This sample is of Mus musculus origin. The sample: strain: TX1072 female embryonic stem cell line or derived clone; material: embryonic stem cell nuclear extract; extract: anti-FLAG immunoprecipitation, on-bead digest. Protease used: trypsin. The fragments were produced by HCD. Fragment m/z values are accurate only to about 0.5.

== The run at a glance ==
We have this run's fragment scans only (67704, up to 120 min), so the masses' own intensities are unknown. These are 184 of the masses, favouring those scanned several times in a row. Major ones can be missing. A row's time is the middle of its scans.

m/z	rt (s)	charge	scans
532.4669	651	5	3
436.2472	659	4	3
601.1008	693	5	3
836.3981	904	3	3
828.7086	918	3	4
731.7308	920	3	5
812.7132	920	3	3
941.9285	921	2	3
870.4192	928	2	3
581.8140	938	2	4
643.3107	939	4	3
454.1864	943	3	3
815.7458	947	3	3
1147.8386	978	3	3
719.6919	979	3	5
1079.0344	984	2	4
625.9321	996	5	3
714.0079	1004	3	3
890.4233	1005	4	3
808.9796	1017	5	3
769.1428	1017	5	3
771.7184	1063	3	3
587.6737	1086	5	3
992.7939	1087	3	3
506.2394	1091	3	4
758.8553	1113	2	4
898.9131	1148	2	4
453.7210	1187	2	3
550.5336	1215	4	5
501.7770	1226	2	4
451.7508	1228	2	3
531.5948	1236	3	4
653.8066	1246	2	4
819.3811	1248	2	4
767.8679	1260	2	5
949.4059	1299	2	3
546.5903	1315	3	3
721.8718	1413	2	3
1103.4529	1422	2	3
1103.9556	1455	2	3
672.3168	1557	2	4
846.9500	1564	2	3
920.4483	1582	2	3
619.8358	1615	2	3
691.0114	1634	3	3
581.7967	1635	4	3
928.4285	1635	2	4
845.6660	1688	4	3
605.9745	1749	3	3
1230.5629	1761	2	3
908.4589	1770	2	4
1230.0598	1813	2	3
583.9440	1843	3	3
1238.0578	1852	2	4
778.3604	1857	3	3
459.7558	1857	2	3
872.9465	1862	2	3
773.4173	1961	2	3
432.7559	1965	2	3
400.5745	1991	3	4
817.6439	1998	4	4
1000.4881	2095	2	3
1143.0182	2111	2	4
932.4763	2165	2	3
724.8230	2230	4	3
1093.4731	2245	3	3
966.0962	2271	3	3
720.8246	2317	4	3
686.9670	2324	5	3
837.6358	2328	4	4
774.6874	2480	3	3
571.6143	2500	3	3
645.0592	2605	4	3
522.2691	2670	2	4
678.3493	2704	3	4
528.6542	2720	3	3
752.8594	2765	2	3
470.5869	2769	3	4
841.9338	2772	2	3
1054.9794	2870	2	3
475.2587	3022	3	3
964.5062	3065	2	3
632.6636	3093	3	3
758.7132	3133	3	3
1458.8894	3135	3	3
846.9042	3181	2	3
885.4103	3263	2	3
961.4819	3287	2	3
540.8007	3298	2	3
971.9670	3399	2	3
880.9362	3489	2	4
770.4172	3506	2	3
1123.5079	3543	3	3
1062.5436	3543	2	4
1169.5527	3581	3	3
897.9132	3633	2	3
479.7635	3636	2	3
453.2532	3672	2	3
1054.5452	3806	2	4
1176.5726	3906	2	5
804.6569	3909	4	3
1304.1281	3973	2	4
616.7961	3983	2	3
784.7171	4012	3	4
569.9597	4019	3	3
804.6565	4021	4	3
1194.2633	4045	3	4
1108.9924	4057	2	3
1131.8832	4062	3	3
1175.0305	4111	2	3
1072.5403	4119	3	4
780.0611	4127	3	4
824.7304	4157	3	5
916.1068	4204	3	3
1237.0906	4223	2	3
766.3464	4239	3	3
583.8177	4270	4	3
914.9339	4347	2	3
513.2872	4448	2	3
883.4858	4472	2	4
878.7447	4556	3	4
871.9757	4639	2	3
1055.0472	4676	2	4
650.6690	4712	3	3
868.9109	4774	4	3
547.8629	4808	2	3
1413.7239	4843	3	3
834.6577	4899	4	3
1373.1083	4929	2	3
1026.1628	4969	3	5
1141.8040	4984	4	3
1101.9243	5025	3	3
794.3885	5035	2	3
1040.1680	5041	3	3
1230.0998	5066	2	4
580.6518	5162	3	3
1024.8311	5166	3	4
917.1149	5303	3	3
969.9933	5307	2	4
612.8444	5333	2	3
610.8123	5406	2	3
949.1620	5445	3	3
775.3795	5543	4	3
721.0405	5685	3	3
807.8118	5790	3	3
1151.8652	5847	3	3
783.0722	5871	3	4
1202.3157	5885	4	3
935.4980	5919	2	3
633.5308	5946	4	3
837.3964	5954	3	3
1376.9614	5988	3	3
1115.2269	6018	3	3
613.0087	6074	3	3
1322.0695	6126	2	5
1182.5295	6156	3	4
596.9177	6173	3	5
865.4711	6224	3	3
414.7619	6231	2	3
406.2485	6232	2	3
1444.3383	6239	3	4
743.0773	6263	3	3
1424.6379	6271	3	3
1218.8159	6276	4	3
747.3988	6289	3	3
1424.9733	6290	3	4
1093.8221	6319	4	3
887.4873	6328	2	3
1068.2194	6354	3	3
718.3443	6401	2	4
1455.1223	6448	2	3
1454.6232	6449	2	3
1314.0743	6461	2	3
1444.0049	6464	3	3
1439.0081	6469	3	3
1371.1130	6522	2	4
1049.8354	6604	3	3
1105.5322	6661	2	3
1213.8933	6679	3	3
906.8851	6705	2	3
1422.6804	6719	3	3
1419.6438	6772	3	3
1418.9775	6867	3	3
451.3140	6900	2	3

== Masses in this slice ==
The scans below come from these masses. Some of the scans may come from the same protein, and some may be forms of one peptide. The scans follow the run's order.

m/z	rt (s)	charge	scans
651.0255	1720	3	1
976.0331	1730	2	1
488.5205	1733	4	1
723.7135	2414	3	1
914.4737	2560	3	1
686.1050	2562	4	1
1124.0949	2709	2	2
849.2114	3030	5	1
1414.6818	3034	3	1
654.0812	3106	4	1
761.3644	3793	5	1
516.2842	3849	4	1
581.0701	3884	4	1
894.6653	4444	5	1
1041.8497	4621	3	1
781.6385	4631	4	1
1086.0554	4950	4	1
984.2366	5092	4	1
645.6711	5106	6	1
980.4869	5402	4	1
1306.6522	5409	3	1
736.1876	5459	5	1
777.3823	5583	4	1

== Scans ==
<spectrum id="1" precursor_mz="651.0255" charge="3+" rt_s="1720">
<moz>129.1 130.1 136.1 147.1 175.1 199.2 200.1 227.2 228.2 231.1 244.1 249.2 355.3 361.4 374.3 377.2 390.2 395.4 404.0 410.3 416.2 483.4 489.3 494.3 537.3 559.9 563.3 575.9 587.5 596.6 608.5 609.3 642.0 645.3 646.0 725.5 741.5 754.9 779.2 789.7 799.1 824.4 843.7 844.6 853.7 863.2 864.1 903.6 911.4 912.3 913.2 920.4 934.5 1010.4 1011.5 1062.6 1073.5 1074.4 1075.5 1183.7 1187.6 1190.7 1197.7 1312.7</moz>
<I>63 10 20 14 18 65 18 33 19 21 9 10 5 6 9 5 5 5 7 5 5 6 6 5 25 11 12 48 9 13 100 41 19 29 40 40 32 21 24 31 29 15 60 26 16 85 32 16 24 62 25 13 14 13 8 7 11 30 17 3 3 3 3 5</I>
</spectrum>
Peak annotations:
147.1: y1 +K
374.3: y3 +KV
489.3: y4 +D
494.3: y9^2+
779.2: y14^2+
843.7: y15^2+ +E
912.3: y16^2+ +H
608.5: y16^3+
395.4: b3 +KHE
483.4: b8^2+
789.7: b14^2+
853.7: b15^2+ +K
129.1: y1-H2O
741.5: y13-H2O^2+
249.2: b2-NH3
377.2: b3-H2O
537.3: a5
645.3: parent-H2O^3+
Ranked matches: {"KHEGLERDLAALEDKVK": "very strong, 99%"}

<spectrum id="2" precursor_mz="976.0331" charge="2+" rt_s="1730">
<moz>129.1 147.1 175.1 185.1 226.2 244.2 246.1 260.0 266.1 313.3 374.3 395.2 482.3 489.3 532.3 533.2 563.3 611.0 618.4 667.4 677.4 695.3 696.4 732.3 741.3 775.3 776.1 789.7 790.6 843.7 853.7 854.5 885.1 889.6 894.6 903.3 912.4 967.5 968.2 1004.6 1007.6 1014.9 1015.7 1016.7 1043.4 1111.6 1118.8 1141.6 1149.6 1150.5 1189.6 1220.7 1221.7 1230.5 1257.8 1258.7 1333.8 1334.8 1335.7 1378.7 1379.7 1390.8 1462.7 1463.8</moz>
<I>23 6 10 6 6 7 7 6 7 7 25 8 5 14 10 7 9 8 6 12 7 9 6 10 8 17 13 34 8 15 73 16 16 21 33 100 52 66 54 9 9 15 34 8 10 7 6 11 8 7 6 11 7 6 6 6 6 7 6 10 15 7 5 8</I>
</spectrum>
Same neutral mass as scan 1, in a different charge state and at about the same time. The peaks in common include scan 1's b3, b14^2+, b15^2+, y1, y3, y4, y15^2+ and y16^2+.
Peak annotations:
147.1: y1 +K
246.1: y2 +V
374.3: y3 +K
489.3: y4 +D
618.4: y5 +E
1257.8: y11
843.7: y15^2+
912.4: y16^2+ +H
266.1: b2 +KH
395.2: b3 +E
1149.6: b10
1220.7: b11 +A
611.0: b11^2+
1333.8: b12 +L
667.4: b12^2+
1462.7: b13 +E
789.7: b14^2+ +D
853.7: b15^2+ +K
129.1: y1-H2O
677.4: b6-NH3
903.3: b16^2+ or y16-H2O^2+
967.5: parent-H2O^2+
1150.5: b10 isotope
1221.7: b11 isotope
1258.7: y11 isotope
Ranked matches: {"KHEGLERDLAALEDKVK": "very strong, 99%"}

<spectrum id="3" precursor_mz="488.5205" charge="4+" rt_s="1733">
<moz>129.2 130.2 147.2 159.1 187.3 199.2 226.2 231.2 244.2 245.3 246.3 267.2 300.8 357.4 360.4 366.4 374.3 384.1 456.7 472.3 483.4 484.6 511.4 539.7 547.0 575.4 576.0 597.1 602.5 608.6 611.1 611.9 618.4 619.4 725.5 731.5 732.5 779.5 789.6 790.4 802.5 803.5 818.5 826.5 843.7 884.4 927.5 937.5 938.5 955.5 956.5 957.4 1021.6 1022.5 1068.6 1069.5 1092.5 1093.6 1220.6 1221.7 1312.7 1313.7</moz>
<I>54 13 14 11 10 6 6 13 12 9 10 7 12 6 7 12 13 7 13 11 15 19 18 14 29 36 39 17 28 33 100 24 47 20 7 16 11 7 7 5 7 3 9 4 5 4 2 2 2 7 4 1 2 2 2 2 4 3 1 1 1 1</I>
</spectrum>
Same neutral mass as scan 2, in a different charge state and at about the same time. Shared peaks include scan 2's b11, b11^2+, b14^2+, y1, y2, y3, y5 and y15^2+.
Peak annotations:
147.2: y1 +K
246.3: y2 +V
374.3: y3 +K
618.4: y5 +ED
731.5: y6 +L
366.4: y6^2+
802.5: y7 +A
843.7: y15^2+
608.6: y16^3+ +H
483.4: b8^2+
539.7: b9^2+ +L
360.4: b9^3+
575.4: b10^2+ +A
384.1: b10^3+
1220.6: b11 +A
611.1: b11^2+
789.6: b14^2+ +LED
129.2: y1-H2O
472.3: y4-NH3
619.4: y5 isotope
803.5: y7 isotope
1221.7: b11 isotope
Ranked matches: {"KHEGLERDLAALEDKVK": "very strong, 99%"}

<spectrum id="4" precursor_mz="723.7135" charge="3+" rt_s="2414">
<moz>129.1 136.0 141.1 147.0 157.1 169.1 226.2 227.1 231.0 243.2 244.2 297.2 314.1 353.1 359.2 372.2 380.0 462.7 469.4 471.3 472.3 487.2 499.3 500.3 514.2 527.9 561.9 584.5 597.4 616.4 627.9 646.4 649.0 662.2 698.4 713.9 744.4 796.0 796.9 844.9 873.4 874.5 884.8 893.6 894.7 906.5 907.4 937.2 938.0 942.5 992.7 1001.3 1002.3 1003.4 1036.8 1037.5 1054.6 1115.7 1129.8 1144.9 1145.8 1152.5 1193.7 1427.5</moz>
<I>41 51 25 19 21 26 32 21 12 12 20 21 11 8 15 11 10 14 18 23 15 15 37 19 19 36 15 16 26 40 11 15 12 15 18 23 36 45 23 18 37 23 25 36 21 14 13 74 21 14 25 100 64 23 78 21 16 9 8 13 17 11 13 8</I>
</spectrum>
Peak annotations:
359.2: y3 +ALR
616.4: y6 +GSI
744.4: y7 +Q
873.4: y8 +E
1115.7: y10 +LE
893.6: y16^2+
937.2: y17^2+ +S
1001.3: y18^2+ +Q
1036.8: y19^2+ +A
169.1: b2 +PA
297.2: b3 +Q
698.4: b7
471.3: b9^2+ +EN
1054.6: b10 +L
527.9: b10^2+
584.5: b11^2+ +L
649.0: b12^2+ +E
157.1: y1-H2O
141.1: a2
514.2: a6
874.5: y8 isotope
Ranked matches: {"PAQSASRENLLEEQGSIALR": "very strong, 99%"}

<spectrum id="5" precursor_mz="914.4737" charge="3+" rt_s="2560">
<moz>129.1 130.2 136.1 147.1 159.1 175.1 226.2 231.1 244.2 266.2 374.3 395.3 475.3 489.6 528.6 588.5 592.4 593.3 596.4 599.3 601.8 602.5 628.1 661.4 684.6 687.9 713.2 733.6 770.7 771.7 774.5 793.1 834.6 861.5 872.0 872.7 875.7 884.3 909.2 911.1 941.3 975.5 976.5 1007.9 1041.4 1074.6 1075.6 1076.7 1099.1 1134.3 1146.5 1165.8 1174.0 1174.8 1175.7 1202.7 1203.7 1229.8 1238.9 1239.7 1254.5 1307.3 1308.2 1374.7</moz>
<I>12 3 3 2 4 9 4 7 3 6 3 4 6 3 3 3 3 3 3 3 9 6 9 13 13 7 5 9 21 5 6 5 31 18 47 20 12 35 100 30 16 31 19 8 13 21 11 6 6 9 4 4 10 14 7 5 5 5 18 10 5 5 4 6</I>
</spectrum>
Peak annotations:
175.1: y1 +R
374.3: y3 +AQ
475.3: y4 +T
661.4: y6 +GE
774.5: y7 +L
861.5: y8 +S
975.5: y9 +N
1074.6: y10 +V
1202.7: y11 +K
601.8: y11^2+
1374.7: y13 +GD
687.9: y13^2+
872.0: y17^2+
1007.9: y19^2+ +RD
1174.0: y22^2+ +GFE
1238.9: y23^2+ +E
1307.3: y24^2+ +H
266.2: b2 +KH
395.3: b3 +E
599.3: b5 +GF
592.4: b10^2+
1254.5: b11 +A
684.6: b12^2+ +L
770.7: b14^2+ +GD
834.6: b15^2+ +K
884.3: b16^2+ +V
941.3: b17^2+ +N
1041.4: b19^2+ +SL
1134.3: b21^2+ +GE
1229.8: y23-H2O^2+
628.1: b11^2+ or b17^3+
976.5: y9 isotope
1075.6: y10 isotope
1203.7: y11 isotope
Ranked matches: {"KHEGFERDLAALGDKVNSLGETAQR": "very strong, 99%"}

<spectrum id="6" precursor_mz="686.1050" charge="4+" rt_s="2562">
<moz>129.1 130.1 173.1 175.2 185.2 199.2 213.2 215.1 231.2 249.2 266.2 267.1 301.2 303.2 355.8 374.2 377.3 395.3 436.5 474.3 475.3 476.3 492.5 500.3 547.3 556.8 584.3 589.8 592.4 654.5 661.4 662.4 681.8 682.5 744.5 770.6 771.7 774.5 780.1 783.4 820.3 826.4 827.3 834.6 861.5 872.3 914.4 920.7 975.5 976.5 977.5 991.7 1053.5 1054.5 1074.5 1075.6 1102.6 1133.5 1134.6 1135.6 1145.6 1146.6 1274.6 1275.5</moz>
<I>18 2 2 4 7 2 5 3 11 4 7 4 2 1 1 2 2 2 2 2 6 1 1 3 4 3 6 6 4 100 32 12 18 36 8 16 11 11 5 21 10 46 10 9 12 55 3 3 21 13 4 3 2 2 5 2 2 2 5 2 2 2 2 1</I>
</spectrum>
The same neutral mass as scan 5, at another charge and at about the same time. Recurring here: scan 5's y3, y4, y6, y7, y8, y9, y10 and y17^2+.
Peak annotations:
175.2: y1 +R
374.2: y3 +AQ
475.3: y4 +T
661.4: y6 +GE
774.5: y7 +L
861.5: y8 +S
975.5: y9 +N
1074.5: y10 +V
744.5: y14^2+
780.1: y15^2+ +A
872.3: y17^2+ +LA
783.4: y22^3+
826.4: y23^3+ +E
266.2: b2 +KH
395.3: b3 +E
500.3: b8^2+
592.4: b10^2+ +LA
770.6: b14^2+
834.6: b15^2+ +K
920.7: y18-H2O^2+
820.3: y23-H2O^3+
249.2: b2-NH3
377.3: b3-H2O
681.8: parent-H2O^4+
476.3: y4 isotope
662.4: y6 isotope
976.5: y9 isotope
1075.6: y10 isotope
Ranked matches: {"KHEGFERDLAALGDKVNSLGETAQR": "very strong, 99%"}

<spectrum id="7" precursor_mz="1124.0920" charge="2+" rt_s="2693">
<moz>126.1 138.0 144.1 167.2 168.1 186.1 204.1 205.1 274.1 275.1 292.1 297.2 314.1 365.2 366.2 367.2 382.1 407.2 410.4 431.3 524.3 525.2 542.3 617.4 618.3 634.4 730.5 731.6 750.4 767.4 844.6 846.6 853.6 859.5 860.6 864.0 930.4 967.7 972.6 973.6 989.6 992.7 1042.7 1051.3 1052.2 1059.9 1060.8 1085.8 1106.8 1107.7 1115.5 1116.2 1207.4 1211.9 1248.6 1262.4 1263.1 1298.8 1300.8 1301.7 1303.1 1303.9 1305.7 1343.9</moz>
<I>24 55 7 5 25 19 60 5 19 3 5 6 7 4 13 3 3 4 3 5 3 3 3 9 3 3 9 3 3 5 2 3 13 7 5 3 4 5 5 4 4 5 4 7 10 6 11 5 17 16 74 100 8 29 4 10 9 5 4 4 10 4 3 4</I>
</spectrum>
Peak annotations:
431.3: y3 +KRK
617.4: y5 +GE
730.5: y6 +L
859.5: y7 +E
972.6: y8 +L
1085.8: y9 +L
1300.8: y11 +QS
853.6: y14^2+ +NQY
967.7: y16^2+ +ID
186.1: b2 +QG
314.1: b3 +Q
542.3: b5 +ID
168.1: b2-H2O
297.2: b3-NH3
410.4: b4-NH3
524.3: b5-H2O
525.2: b5-NH3
767.4: b7-NH3
930.4: b8-NH3
1115.5: parent-H2O^2+
618.3: y5 isotope
731.6: y6 isotope
860.6: y7 isotope
1301.7: y11 isotope
Ranked matches: {"QGQIDNQYQSLLELGEKRK": "very strong, 99%"}

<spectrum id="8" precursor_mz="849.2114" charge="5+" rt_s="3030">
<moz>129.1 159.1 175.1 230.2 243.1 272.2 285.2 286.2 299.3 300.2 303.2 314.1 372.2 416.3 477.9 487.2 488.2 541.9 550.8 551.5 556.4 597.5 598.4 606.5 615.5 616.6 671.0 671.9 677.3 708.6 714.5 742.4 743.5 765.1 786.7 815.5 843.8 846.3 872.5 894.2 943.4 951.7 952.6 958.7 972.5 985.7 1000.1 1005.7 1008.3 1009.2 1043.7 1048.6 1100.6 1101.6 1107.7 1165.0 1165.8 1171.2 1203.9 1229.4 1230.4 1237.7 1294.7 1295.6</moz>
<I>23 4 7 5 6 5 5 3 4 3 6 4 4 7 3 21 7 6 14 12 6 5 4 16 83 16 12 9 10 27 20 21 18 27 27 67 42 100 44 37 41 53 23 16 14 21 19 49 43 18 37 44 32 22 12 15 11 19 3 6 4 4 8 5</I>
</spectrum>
Peak annotations:
175.1: y1 +R
303.2: y2 +Q
416.3: y3 +L
714.5: y6 +VQA
872.5: y8 +AS
985.7: y9 +L
1100.6: y10 +D
1237.7: y11 +H
1294.7: y12 +G
786.7: y14^2+ +NY
951.7: y17^2+ +NTD
1008.3: y18^2+ +L
1043.7: y19^2+ +A
1107.7: y20^2+ +Q
1165.0: y21^2+ +N
943.4: y25^3+
556.4: b4
314.1: b5^2+ +A
742.4: b6 +D
972.5: b8 +ET
708.6: b11^2+ +KEW
765.1: b12^2+ +I
894.2: b14^2+ +EE
1171.2: b19^2+
606.5: b10-H2O^2+
550.8: b9^2+ or y10^2+
615.5: y5 or b10^2+
1048.6: y27^3+ or b26^3+
159.1: imm W
1101.6: y10 isotope
1295.6: y12 isotope
Ranked matches: {"FHRDADETKEWIEEKNQALNTDNYGHDLASVQALQR": "very strong, 99%"}

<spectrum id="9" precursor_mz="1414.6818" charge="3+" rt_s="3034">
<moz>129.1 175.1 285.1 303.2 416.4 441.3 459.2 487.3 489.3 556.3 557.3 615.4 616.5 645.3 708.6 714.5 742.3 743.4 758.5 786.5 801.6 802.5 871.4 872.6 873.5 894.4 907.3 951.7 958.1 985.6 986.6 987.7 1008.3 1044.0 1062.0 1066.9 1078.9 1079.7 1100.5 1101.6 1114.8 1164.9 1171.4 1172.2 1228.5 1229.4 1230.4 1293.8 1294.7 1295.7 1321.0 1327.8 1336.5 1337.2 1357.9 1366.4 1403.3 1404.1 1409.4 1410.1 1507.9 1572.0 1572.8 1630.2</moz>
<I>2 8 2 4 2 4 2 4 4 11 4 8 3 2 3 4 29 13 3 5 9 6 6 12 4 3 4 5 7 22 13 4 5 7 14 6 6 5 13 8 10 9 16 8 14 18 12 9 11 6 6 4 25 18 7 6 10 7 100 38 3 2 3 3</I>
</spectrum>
Same neutral mass as scan 8, in a different charge state and at about the same time. Recurring here: scan 8's y6, y8, y9, y12, y14^2+, y17^2+, y18^2+ and y21^2+.
Peak annotations:
175.1: y1 +R
303.2: y2 +Q
416.4: y3 +L
487.3: y4 +A
615.4: y5 +Q
714.5: y6 +V
801.6: y7 +S
872.6: y8 +A
985.6: y9 +L
1294.7: y12 +GHD
786.5: y14^2+ +NY
951.7: y17^2+ +NTD
1008.3: y18^2+ +L
1164.9: y21^2+ +NQA
1357.9: y24^2+ +EEK
285.1: b2 +FH
441.3: b3 +R
556.3: b4 +D
742.3: b6 +AD
871.4: b7 +E
958.1: b15^2+
1114.8: b18^2+ +NQA
1171.4: b19^2+ +L
1336.5: b22^2+ +NTD
1100.5: b9 or y10
1228.5: b20^2+ or y22^2+
557.3: b4 isotope
616.5: y5 isotope
743.4: b6 isotope
873.5: y8 isotope
986.6: y9 isotope
1295.7: y12 isotope
Ranked matches: {"FHRDADETKEWIEEKNQALNTDNYGHDLASVQALQR": "very strong, 99%"}

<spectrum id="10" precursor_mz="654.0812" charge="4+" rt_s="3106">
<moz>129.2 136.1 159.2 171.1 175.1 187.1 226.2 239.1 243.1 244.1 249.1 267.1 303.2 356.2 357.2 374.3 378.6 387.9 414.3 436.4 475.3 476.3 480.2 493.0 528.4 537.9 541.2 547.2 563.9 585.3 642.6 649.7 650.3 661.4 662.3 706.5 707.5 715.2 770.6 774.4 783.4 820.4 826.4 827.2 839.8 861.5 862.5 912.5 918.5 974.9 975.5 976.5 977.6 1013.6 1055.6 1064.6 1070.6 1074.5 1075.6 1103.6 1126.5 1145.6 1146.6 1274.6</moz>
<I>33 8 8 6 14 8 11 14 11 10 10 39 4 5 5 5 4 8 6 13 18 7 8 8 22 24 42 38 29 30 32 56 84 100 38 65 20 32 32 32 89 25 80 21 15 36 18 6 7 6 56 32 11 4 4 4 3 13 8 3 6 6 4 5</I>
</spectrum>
Relative to scan 6, this peptide measures about 128.10 Da lighter. The peaks in common include scan 6's y4, y6, y7, y8, y9, y10, y22^3+ and y23^3+. Moved by the same mass, divided by the ion's charge: that scan's b3 to 267.1 (b2 here), b8^2+ to 436.4 (b7^2+ here), b10^2+ to 528.4 (b9^2+ here), b14^2+ to 706.5 (b13^2+ here), b15^2+ to 770.6 (b14^2+ here).
Peak annotations:
175.1: y1 +R
303.2: y2 +Q
374.3: y3 +A
475.3: y4 +T
661.4: y6 +GE
774.4: y7 +L
387.9: y7^2+
861.5: y8 +S
975.5: y9 +N
1074.5: y10 +V
537.9: y10^2+
715.2: y20^3+
1145.6: y21^2+ +F
783.4: y22^3+ +G
826.4: y23^3+ +E
267.1: b2 +HE
436.4: b7^2+
493.0: b8^2+ +L
1055.6: b9 +A
528.4: b9^2+
1126.5: b10 +A
563.9: b10^2+
706.5: b13^2+ +LGD
770.6: b14^2+ +K
547.2: b15^3+ +V
585.3: b16^3+ +N
356.2: y3-H2O
249.1: b2-H2O
239.1: a2
820.4: b15^2+ or y23-H2O^3+
649.7: parent-H2O^4+
476.3: y4 isotope
662.3: y6 isotope
862.5: y8 isotope
976.5: y9 isotope
1075.6: y10 isotope
Ranked matches: {"HEGFERDLAALGDKVNSLGETAQR": "very strong, 99%"}

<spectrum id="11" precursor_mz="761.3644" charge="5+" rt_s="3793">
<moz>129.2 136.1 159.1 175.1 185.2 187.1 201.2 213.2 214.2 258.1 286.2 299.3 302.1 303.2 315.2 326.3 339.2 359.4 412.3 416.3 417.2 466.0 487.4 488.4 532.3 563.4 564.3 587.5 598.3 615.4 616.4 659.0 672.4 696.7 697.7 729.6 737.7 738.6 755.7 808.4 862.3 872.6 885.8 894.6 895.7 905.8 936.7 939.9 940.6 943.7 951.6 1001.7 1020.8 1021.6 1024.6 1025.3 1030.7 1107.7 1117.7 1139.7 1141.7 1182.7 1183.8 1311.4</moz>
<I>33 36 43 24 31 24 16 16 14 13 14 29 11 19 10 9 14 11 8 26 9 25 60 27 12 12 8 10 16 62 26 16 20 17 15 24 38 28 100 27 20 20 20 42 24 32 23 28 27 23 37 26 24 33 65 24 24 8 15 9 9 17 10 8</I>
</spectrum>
Peak annotations:
175.1: y1 +R
303.2: y2 +Q
416.3: y3 +L
487.4: y4 +A
615.4: y5 +Q
872.6: y8 +ASV
951.6: y17^2+
905.8: y24^3+
187.1: b2 +DA
302.1: b3 +D
532.3: b5 +ET
939.9: b24^3+
286.2: y2-NH3
598.3: y5-NH3
672.4: b17^3+ or y18^3+
894.6: y16^2+ or b15^2+
136.1: imm Y
159.1: imm W
417.2: y3 isotope
616.4: y5 isotope
Ranked matches: {"DADETKEWIEEKNQALNTDNYGHDLASVQALQR as its M+1 isotope": "weak, 60%", "DADETKEWIEEKN(deam)QALNTDNYGHDLASVQALQR": "very weak, 10%", "DADETKEWIEEKNQ(deam)ALNTDNYGHDLASVQALQR": "very weak, 5%", "DADETKEWIEEKNQALN(deam)TDNYGHDLASVQALQR": "very weak, 5%"}

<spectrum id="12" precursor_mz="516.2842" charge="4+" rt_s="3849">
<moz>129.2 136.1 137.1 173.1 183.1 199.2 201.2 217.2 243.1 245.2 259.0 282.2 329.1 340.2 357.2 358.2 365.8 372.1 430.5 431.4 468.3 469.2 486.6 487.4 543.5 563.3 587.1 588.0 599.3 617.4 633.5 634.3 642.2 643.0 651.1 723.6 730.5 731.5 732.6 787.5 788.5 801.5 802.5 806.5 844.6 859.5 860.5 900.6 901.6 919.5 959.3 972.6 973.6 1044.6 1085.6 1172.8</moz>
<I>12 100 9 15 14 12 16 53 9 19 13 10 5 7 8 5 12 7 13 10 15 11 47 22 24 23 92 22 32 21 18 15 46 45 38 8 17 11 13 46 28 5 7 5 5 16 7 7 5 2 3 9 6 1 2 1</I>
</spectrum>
Peak annotations:
617.4: y5
730.5: y6 +L
365.8: y6^2+
859.5: y7 +E
430.5: y7^2+
972.6: y8 +L
486.6: y8^2+
1085.6: y9 +L
543.5: y9^2+
1172.8: y10 +S
587.1: y10^2+
651.1: y11^2+ +Q
732.6: y12^2+ +Y
357.2: b3 +QVE
599.3: b5 +EL
129.2: y1-H2O
844.6: y14-H2O^2+
340.2: b3-NH3
468.3: b4-H2O
329.1: a3
136.1: imm Y
860.5: y7 isotope
973.6: y8 isotope
Ranked matches: {"QVEELYQSLLELGEKRK": "very strong, 99%"}

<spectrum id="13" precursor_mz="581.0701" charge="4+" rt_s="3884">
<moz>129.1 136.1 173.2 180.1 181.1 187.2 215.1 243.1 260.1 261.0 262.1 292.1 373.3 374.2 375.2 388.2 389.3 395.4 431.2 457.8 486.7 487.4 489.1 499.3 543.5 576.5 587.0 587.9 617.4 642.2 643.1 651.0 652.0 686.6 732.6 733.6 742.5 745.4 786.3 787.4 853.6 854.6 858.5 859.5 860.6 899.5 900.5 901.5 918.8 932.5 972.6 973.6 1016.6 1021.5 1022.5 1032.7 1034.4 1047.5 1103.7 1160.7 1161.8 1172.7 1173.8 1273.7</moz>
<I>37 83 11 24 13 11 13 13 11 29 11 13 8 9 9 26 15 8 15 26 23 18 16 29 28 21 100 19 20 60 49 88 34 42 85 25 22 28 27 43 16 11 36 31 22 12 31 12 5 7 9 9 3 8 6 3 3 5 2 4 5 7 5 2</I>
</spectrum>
Relative to scan 12, this peptide measures about 259.14 Da heavier. Recurring here: scan 12's y5, y8, y9^2+, y10, y10^2+, y11^2+ and y12^2+. Shifted by that mass: scan 12's b5 to 858.5 (b7 here).
Peak annotations:
431.2: y3 +KRK
617.4: y5 +GE
972.6: y8 +LEL
543.5: y9^2+ +L
1172.7: y10 +S
587.0: y10^2+
651.0: y11^2+ +Q
732.6: y12^2+ +Y
853.6: y14^2+ +EL
260.1: b2 +MK
388.2: b3 +Q
487.4: b4 +V
745.4: b6 +EE
373.3: b6^2+
858.5: b7 +L
1021.5: b8 +Y
129.1: y1-H2O
243.1: b2-NH3
787.4: b13-H2O^2+
136.1: imm Y
1022.5: b8 isotope
1173.8: y10 isotope
Ranked matches: {"MKQVEELYQSLLELGEKRK": "very strong, 99%"}

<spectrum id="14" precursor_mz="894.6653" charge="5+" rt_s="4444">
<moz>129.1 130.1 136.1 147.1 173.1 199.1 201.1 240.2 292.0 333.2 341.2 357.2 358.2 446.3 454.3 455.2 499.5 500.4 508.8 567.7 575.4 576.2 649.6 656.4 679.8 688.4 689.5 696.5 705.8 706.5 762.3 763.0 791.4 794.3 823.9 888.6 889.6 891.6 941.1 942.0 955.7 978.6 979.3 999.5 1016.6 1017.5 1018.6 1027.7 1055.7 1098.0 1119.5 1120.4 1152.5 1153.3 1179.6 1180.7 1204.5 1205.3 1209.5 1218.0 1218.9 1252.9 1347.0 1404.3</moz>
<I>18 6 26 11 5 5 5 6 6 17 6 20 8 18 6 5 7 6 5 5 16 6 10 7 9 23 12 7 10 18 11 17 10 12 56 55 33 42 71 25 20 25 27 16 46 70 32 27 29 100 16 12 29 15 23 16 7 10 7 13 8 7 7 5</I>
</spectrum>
Peak annotations:
147.1: y1 +K
333.2: y3 +GE
446.3: y4 +L
575.4: y5 +E
688.4: y6 +L
888.6: y8 +SL
1016.6: y9 +Q
508.8: y9^2+
1179.6: y10 +Y
1152.5: y20^2+
357.2: b3 +KLD
454.3: b4 +P
649.6: b12^2+
705.8: b13^2+ +L
955.7: b17^2+
1027.7: b19^2+ +GS
1119.5: b21^2+ +IA
1347.0: b25^2+
941.1: b26^3+ +Q
978.6: b27^3+ +I
1098.0: b30^3+ +DNQ
129.1: y1-H2O
999.5: y9-NH3
136.1: imm Y
576.2: y5 isotope
689.5: y6 isotope
889.6: y8 isotope
1180.7: y10 isotope
Ranked matches: {"KLDPAQSASRENLLEEQGSIALRQGQIDNQYQSLLELGEK": "very strong, 99%"}

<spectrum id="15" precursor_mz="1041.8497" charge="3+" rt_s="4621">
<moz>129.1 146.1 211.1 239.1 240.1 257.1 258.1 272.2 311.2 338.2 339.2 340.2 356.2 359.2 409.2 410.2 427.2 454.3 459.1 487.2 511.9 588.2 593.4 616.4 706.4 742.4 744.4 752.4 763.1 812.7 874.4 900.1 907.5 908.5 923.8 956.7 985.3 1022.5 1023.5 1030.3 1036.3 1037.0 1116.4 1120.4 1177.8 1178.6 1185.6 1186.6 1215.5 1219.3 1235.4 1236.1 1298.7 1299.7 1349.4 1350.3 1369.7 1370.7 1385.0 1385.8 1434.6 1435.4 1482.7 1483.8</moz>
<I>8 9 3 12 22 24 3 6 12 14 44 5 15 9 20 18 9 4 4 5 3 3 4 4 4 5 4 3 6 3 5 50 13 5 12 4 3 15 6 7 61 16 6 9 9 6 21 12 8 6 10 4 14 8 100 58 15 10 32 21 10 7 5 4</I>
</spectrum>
Peak annotations:
272.2: y2 +PR
359.2: y3 +S
487.2: y4 +K
616.4: y5 +E
744.4: y6 +Q
907.5: y7 +Y
454.3: y7^2+
1022.5: y8 +D
511.9: y8^2+
1185.6: y9 +Y
593.4: y9^2+
1298.7: y10 +L
1369.7: y11 +A
1482.7: y12 +L
1120.4: y19^2+
1177.8: y20^2+ +D
1235.4: y21^2+ +D
1349.4: y23^2+ +PM
900.1: y23^3+
1385.0: y24^2+ +A
923.8: y24^3+
1434.6: y25^2+ +V
257.1: b2 +QQ
129.1: b2^2+
356.2: b3 +V
427.2: b4 +A
239.1: b2-H2O
240.1: b2-NH3
338.2: b3-H2O
339.2: b3-NH3
409.2: b4-H2O
752.4: b7-H2O
706.4: b13-H2O^2+
1036.3: parent-H2O^3+
908.5: y7 isotope
1023.5: y8 isotope
1186.6: y9 isotope
1299.7: y10 isotope
1370.7: y11 isotope
1483.8: y12 isotope
Ranked matches: {"QQVAPMDDETGKELVLALYDYQEKSPR": "very strong, 99%"}

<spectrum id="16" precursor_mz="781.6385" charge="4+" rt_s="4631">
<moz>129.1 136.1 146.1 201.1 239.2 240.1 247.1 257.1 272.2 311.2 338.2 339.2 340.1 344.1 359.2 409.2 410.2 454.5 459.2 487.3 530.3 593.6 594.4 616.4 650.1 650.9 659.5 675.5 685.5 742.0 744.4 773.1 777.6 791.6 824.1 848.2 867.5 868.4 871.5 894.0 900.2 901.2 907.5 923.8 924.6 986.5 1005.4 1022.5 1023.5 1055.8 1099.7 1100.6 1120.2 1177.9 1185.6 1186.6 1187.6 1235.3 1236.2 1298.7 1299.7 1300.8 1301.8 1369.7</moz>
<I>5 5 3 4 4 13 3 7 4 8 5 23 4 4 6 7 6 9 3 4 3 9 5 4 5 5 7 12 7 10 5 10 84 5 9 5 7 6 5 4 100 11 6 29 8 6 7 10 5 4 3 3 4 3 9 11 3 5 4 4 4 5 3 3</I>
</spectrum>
Same neutral mass as scan 15, at another charge and at about the same time. Shared peaks include that scan's y9, y9^2+, y10, y11, y19^2+, y21^2+, y23^3+ and y24^3+.
Peak annotations:
272.2: y2 +PR
359.2: y3 +S
487.3: y4 +K
616.4: y5 +E
744.4: y6 +Q
907.5: y7 +Y
454.5: y7^2+
1022.5: y8 +D
1185.6: y9 +Y
593.6: y9^2+
1298.7: y10 +L
1369.7: y11 +A
685.5: y11^2+
742.0: y12^2+ +L
791.6: y13^2+ +V
848.2: y14^2+ +L
1055.8: y18^2+
1120.2: y19^2+ +E
1235.3: y21^2+ +DD
824.1: y21^3+
900.2: y23^3+ +PM
923.8: y24^3+ +A
257.1: b2 +QQ
239.2: b2-H2O
240.1: b2-NH3
338.2: b3-H2O
339.2: b3-NH3
409.2: b4-H2O
136.1: imm Y
1023.5: y8 isotope
1299.7: y10 isotope
Ranked matches: {"QQVAPMDDETGKELVLALYDYQEKSPR": "very strong, 99%"}

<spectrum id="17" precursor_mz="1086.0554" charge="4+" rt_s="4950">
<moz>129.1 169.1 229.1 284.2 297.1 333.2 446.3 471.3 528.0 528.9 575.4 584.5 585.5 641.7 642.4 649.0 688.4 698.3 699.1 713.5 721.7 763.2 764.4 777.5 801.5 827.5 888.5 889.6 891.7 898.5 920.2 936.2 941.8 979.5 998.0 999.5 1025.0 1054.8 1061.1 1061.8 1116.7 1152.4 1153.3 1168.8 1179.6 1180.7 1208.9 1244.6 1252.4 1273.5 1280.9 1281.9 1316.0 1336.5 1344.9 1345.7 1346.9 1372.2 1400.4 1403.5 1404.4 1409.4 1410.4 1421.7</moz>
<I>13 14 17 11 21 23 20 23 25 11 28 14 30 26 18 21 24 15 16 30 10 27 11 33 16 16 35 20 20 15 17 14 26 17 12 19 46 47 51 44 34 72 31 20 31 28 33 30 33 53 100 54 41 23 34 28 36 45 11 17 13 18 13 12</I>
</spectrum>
Against scan 14, this peptide measures about 128.10 Da lighter. The peaks in common include that scan's y3, y4, y5, y6, y8, y10 and y20^2+. Shifted by that mass, divided by the ion's charge: scan 14's b3 to 229.1 (b2 here), b12^2+ to 585.5 (b11^2+ here), b13^2+ to 641.7 (b12^2+ here), b17^2+ to 891.7 (b16^2+ here), b27^3+ to 936.2 (b26^3+ here).
Peak annotations:
333.2: y3 +GEK
446.3: y4 +L
575.4: y5 +E
688.4: y6 +L
801.5: y7 +L
888.5: y8 +S
1179.6: y10 +YQ
1421.7: y12 +NQ
1116.7: y19^2+
1152.4: y20^2+ +A
1208.9: y21^2+ +I
1252.4: y22^2+ +S
1280.9: y23^2+ +G
1344.9: y24^2+ +Q
1409.4: y25^2+ +E
1316.0: y35^3+
229.1: b2 +LD
585.5: b11^2+
641.7: b12^2+ +L
763.2: b14^2+ +LE
827.5: b15^2+ +E
891.7: b16^2+ +Q
920.2: b17^2+ +G
1346.9: b25^2+
1403.5: b26^2+ +I
936.2: b26^3+
129.1: y1-H2O
999.5: y9-NH3
1400.4: y25-H2O^2+
898.5: b25^3+ or a9
889.6: y8 isotope
1180.7: y10 isotope
Ranked matches: {"LDPAQSASRENLLEEQGSIALRQGQIDNQYQSLLELGEK": "very strong, 99%"}

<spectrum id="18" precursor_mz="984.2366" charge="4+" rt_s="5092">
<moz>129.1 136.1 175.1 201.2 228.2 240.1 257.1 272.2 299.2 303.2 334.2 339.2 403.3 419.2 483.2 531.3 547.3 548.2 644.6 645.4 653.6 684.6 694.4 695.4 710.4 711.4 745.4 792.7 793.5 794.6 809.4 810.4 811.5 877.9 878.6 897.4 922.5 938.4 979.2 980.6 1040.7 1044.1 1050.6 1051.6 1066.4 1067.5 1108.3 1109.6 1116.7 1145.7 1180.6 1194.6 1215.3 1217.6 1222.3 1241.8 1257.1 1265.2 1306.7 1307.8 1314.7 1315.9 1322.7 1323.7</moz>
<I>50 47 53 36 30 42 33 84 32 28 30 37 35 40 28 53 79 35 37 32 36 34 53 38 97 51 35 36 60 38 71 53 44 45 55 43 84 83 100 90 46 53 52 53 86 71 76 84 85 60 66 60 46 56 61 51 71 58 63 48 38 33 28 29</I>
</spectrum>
Peak annotations:
175.1: y1 +R
272.2: y2 +P
419.2: y3 +M(ox)
547.3: y5 +GA
710.4: y6 +Y
809.4: y7 +V
938.4: y8 +E
1066.4: y9 +Q
1194.6: y10 +Q
1322.7: y11 +Q
979.2: b18^2+
1108.3: b20^2+ +EE
1257.1: b23^2+ +VQA
1306.7: b24^2+ +V
339.2: b3-H2O
694.4: b6-H2O
136.1: imm Y
548.2: y5 isotope
711.4: y6 isotope
1067.5: y9 isotope
Ranked matches: {"LKDINKVAEDLESEGLMAEEVQAVQQQEVYGAM(ox)PR": "strong, 95%"}

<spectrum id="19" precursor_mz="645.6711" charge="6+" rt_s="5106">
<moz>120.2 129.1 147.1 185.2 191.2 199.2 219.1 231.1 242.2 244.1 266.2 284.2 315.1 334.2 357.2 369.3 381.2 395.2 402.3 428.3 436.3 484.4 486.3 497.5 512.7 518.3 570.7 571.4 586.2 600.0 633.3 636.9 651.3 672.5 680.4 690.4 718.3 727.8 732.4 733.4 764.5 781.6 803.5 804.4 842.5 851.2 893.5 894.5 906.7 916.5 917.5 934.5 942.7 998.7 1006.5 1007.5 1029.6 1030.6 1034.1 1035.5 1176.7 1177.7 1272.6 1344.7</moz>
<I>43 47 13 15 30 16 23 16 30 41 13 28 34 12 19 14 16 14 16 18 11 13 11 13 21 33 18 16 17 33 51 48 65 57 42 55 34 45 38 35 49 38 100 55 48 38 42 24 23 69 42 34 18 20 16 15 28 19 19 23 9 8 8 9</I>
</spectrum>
Peak annotations:
147.1: y1 +K
381.2: y3 +YA
191.2: y3^2+
518.3: y4 +H
633.3: y5 +D
732.4: y6 +V
803.5: y7 +A
402.3: y7^2+
916.5: y8 +I
1029.6: y9 +L
1272.6: y11 +DQ
636.9: y11^2+
672.5: y12^2+ +A
781.6: y14^2+ +AF
266.2: b2 +KH
395.2: b3 +E
486.3: b8^2+
600.0: b10^2+ +IN
842.5: b14^2+
906.7: b15^2+ +K
998.7: b17^2+ +IA
1034.1: b18^2+ +A
727.8: b19^3+ +L
129.1: y1-H2O
120.2: imm F
804.4: y7 isotope
917.5: y8 isotope
1030.6: y9 isotope
Ranked matches: {"KHEDFDKAINVQEEKIAALQAFADQLIAVDHYAK": "very strong, 99%"}

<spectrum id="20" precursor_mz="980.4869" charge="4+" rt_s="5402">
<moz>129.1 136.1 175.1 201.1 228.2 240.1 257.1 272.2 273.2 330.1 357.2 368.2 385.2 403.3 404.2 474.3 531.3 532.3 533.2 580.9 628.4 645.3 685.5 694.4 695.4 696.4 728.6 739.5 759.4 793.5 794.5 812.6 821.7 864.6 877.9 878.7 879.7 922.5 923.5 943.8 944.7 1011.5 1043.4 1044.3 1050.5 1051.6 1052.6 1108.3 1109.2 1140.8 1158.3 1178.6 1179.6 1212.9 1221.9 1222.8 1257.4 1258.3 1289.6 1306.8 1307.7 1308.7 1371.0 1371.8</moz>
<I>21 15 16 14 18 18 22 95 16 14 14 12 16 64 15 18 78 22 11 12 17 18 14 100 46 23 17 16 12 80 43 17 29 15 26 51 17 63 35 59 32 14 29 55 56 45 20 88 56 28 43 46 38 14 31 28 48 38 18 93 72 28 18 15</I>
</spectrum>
Peak annotations:
175.1: y1 +R
272.2: y2 +P
403.3: y3 +M
474.3: y4 +A
531.3: y5 +G
694.4: y6 +Y
793.5: y7 +V
922.5: y8 +E
1050.5: y9 +Q
1178.6: y10 +Q
357.2: b3 +LKD
1011.5: b9
728.6: b13^2+
821.7: b15^2+ +EG
877.9: b16^2+ +L
943.8: b17^2+ +M
1043.4: b19^2+ +AE
1108.3: b20^2+ +E
1221.9: b22^2+ +VQ
1257.4: b23^2+ +A
1371.0: b25^2+ +VQ
385.2: y3-H2O
1289.6: y11-NH3
864.6: b8-H2O
1212.9: b22-H2O^2+
1306.8: b24^2+ or y11
136.1: imm Y
404.2: y3 isotope
532.3: y5 isotope
695.4: y6 isotope
794.5: y7 isotope
923.5: y8 isotope
1051.6: y9 isotope
1179.6: y10 isotope
Ranked matches: {"LKDINKVAEDLESEGLMAEEVQAVQQQEVYGAMPR as its M+1 isotope": "moderate, 65%", "LKDIN(deam)KVAEDLESEGLMAEEVQAVQQQEVYGAMPR": "very weak, 5%"}

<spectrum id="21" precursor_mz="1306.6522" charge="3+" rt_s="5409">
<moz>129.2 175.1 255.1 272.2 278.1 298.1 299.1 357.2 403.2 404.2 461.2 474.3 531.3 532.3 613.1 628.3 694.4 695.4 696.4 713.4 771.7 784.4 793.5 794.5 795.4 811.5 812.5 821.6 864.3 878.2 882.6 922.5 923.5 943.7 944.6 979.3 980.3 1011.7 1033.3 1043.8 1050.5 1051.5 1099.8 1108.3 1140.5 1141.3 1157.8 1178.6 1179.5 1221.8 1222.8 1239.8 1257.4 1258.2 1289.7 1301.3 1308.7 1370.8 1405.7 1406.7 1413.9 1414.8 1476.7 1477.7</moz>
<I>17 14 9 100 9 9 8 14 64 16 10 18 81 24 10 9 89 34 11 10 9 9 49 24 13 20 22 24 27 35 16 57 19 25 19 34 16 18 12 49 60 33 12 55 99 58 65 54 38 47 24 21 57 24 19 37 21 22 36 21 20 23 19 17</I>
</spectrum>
Against scan 18, the neutral mass is about 15.98 Da lighter. Recurring here: that scan's b18^2+, b20^2+, b23^2+, y1 and y2. Moved by the same mass: that scan's y3 to 403.2, y5 to 531.3, y6 to 694.4, y7 to 793.5, y8 to 922.5.
Peak annotations:
175.1: y1 +R
272.2: y2 +P
403.2: y3 +M
474.3: y4 +A
531.3: y5 +G
694.4: y6 +Y
793.5: y7 +V
922.5: y8 +E
1050.5: y9 +Q
1178.6: y10 +Q
1405.7: y12 +VQ
1476.7: y13 +A
357.2: b3 +LKD
811.5: b7
882.6: b8 +A
1011.7: b9 +E
1239.8: b11 +DL
821.6: b15^2+
878.2: b16^2+ +L
943.7: b17^2+ +M
979.3: b18^2+ +A
1043.8: b19^2+ +E
1108.3: b20^2+ +E
1157.8: b21^2+ +V
1221.8: b22^2+ +Q
1257.4: b23^2+ +A
1370.8: b25^2+ +VQ
255.1: y2-NH3
1289.7: y11-NH3
404.2: y3 isotope
532.3: y5 isotope
695.4: y6 isotope
923.5: y8 isotope
1051.5: y9 isotope
1179.5: y10 isotope
1406.7: y12 isotope
1477.7: y13 isotope
Ranked matches: {"LKDINKVAEDLESEGLMAEEVQAVQQQEVYGAMPR": "very strong, 98%"}

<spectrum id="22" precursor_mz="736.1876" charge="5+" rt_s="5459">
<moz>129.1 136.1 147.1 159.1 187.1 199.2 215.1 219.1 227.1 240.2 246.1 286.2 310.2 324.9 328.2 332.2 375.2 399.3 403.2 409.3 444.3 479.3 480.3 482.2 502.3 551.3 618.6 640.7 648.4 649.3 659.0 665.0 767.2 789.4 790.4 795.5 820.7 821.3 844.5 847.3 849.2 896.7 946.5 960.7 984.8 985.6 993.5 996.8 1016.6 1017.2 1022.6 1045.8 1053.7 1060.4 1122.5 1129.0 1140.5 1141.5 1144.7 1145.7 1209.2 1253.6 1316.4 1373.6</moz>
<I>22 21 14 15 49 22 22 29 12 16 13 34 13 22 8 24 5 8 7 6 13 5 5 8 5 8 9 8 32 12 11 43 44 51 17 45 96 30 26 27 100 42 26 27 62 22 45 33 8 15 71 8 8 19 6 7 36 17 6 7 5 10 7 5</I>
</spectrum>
Peak annotations:
147.1: y1 +K
246.1: y2 +V
409.3: y3 +Y
480.3: y4 +A
551.3: y5 +A
648.4: y6 +P
324.9: y6^2+
618.6: y11^2+
847.3: y15^2+
896.7: y16^2+ +V
960.7: y17^2+ +K
640.7: y17^3+
1053.7: y18^2+ +W
946.5: y24^3+
984.8: y25^3+ +N
1022.6: y26^3+ +L
286.2: b3 +GDI
399.3: b4 +L
993.5: b17^2+
1144.7: b30^3+
129.1: y1-H2O
1316.4: y22-H2O^2+
482.2: b5-H2O
1253.6: b12-NH3
136.1: imm Y
159.1: imm W
649.3: y6 isotope
Ranked matches: {"GDILTLLNSTNKDWWKVEVNDRQGFVPAAYVK": "very strong, 98%"}

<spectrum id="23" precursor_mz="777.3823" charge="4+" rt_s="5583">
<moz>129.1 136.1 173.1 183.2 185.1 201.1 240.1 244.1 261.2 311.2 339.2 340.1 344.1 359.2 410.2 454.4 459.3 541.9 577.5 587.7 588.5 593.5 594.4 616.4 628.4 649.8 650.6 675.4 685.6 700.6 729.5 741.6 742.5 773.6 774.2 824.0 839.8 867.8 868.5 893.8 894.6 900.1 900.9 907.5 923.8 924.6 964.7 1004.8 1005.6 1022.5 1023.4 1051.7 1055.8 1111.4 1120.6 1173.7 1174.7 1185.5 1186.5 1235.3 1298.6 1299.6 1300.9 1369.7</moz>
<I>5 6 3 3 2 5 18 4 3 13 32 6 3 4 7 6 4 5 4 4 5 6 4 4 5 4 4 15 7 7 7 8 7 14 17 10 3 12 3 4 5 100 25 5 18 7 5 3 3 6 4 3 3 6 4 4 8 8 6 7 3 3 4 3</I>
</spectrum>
Compared with scan 16, this peptide measures about 17.02 Da lighter. Shared peaks include that scan's y9, y10, y11, y18^2+, y21^2+, y21^3+, y23^3+ and y24^3+. Moved by the same mass: scan 16's b2 to 240.1.
Peak annotations:
359.2: y3 +SPR
616.4: y5 +EK
907.5: y7 +YQ
1022.5: y8 +D
1185.5: y9 +Y
1298.6: y10 +L
1369.7: y11 +A
1055.8: y18^2+
1235.3: y21^2+ +DDE
824.0: y21^3+
1300.9: y22^2+ +M
867.8: y22^3+
900.1: y23^3+ +P
923.8: y24^3+ +A
240.1: b2 +(pyro)-QQ
339.2: b3 +V
410.2: b4 +A
868.5: b8
311.2: a3
136.1: imm Y
1023.4: y8 isotope
1186.5: y9 isotope
1299.6: y10 isotope
Ranked matches: {"(pyro)-QQVAPMDDETGKELVLALYDYQEKSPR": "very strong, 99%"}

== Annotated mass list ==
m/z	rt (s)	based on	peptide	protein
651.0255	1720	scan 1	KHEGLERDLAALEDKVK	Sptan1
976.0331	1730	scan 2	KHEGLERDLAALEDKVK	Sptan1
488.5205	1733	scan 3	KHEGLERDLAALEDKVK	Sptan1
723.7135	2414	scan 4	PAQSASRENLLEEQGSIALR	Sptan1
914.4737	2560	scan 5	KHEGFERDLAALGDKVNSLGETAQR	Sptan1
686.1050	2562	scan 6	KHEGFERDLAALGDKVNSLGETAQR	Sptan1
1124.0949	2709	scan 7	QGQIDNQYQSLLELGEKRK	a variant or close relative of Sptan1
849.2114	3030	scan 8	FHRDADETKEWIEEKNQALNTDNYGHDLASVQALQR	Sptan1
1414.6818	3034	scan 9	FHRDADETKEWIEEKNQALNTDNYGHDLASVQALQR	Sptan1
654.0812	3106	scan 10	HEGFERDLAALGDKVNSLGETAQR	Sptan1
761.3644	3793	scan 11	DADETKEWIEEKNQALNTDNYGHDLASVQALQR as its M+1 isotope (modification uncertain)	Sptan1
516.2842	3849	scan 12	QVEELYQSLLELGEKRK	Sptan1
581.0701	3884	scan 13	MKQVEELYQSLLELGEKRK	Sptan1
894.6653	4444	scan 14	KLDPAQSASRENLLEEQGSIALRQGQIDNQYQSLLELGEK	a variant or close relative of Sptan1
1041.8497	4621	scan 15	QQVAPMDDETGKELVLALYDYQEKSPR	Sptan1
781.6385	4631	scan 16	QQVAPMDDETGKELVLALYDYQEKSPR	Sptan1
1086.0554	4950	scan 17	LDPAQSASRENLLEEQGSIALRQGQIDNQYQSLLELGEK	a variant or close relative of Sptan1
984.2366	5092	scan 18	LKDINKVAEDLESEGLMAEEVQAVQQQEVYGAM(ox)PR	Sptan1
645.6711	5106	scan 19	KHEDFDKAINVQEEKIAALQAFADQLIAVDHYAK	Sptan1
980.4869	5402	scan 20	LKDINKVAEDLESEGLMAEEVQAVQQQEVYGAMPR as its M+1 isotope (uncertain)	Sptan1, if the peptide is right
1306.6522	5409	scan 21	LKDINKVAEDLESEGLMAEEVQAVQQQEVYGAMPR	Sptan1
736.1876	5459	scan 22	GDILTLLNSTNKDWWKVEVNDRQGFVPAAYVK	Sptan1
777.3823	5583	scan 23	(pyro)-QQVAPMDDETGKELVLALYDYQEKSPR	Sptan1

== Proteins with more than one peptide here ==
- Scans 1, 2, 3, 4, 5, 6, 7, 8, 9, 10, 11, 12, 13, 14, 15, 16, 17, 18, 19, 21, 22 and 23: 15 peptides of Spectrin alpha chain, non-erythrocytic 1 (Sptan1, P16546) or of its close relatives. Scan 20 may belong here too.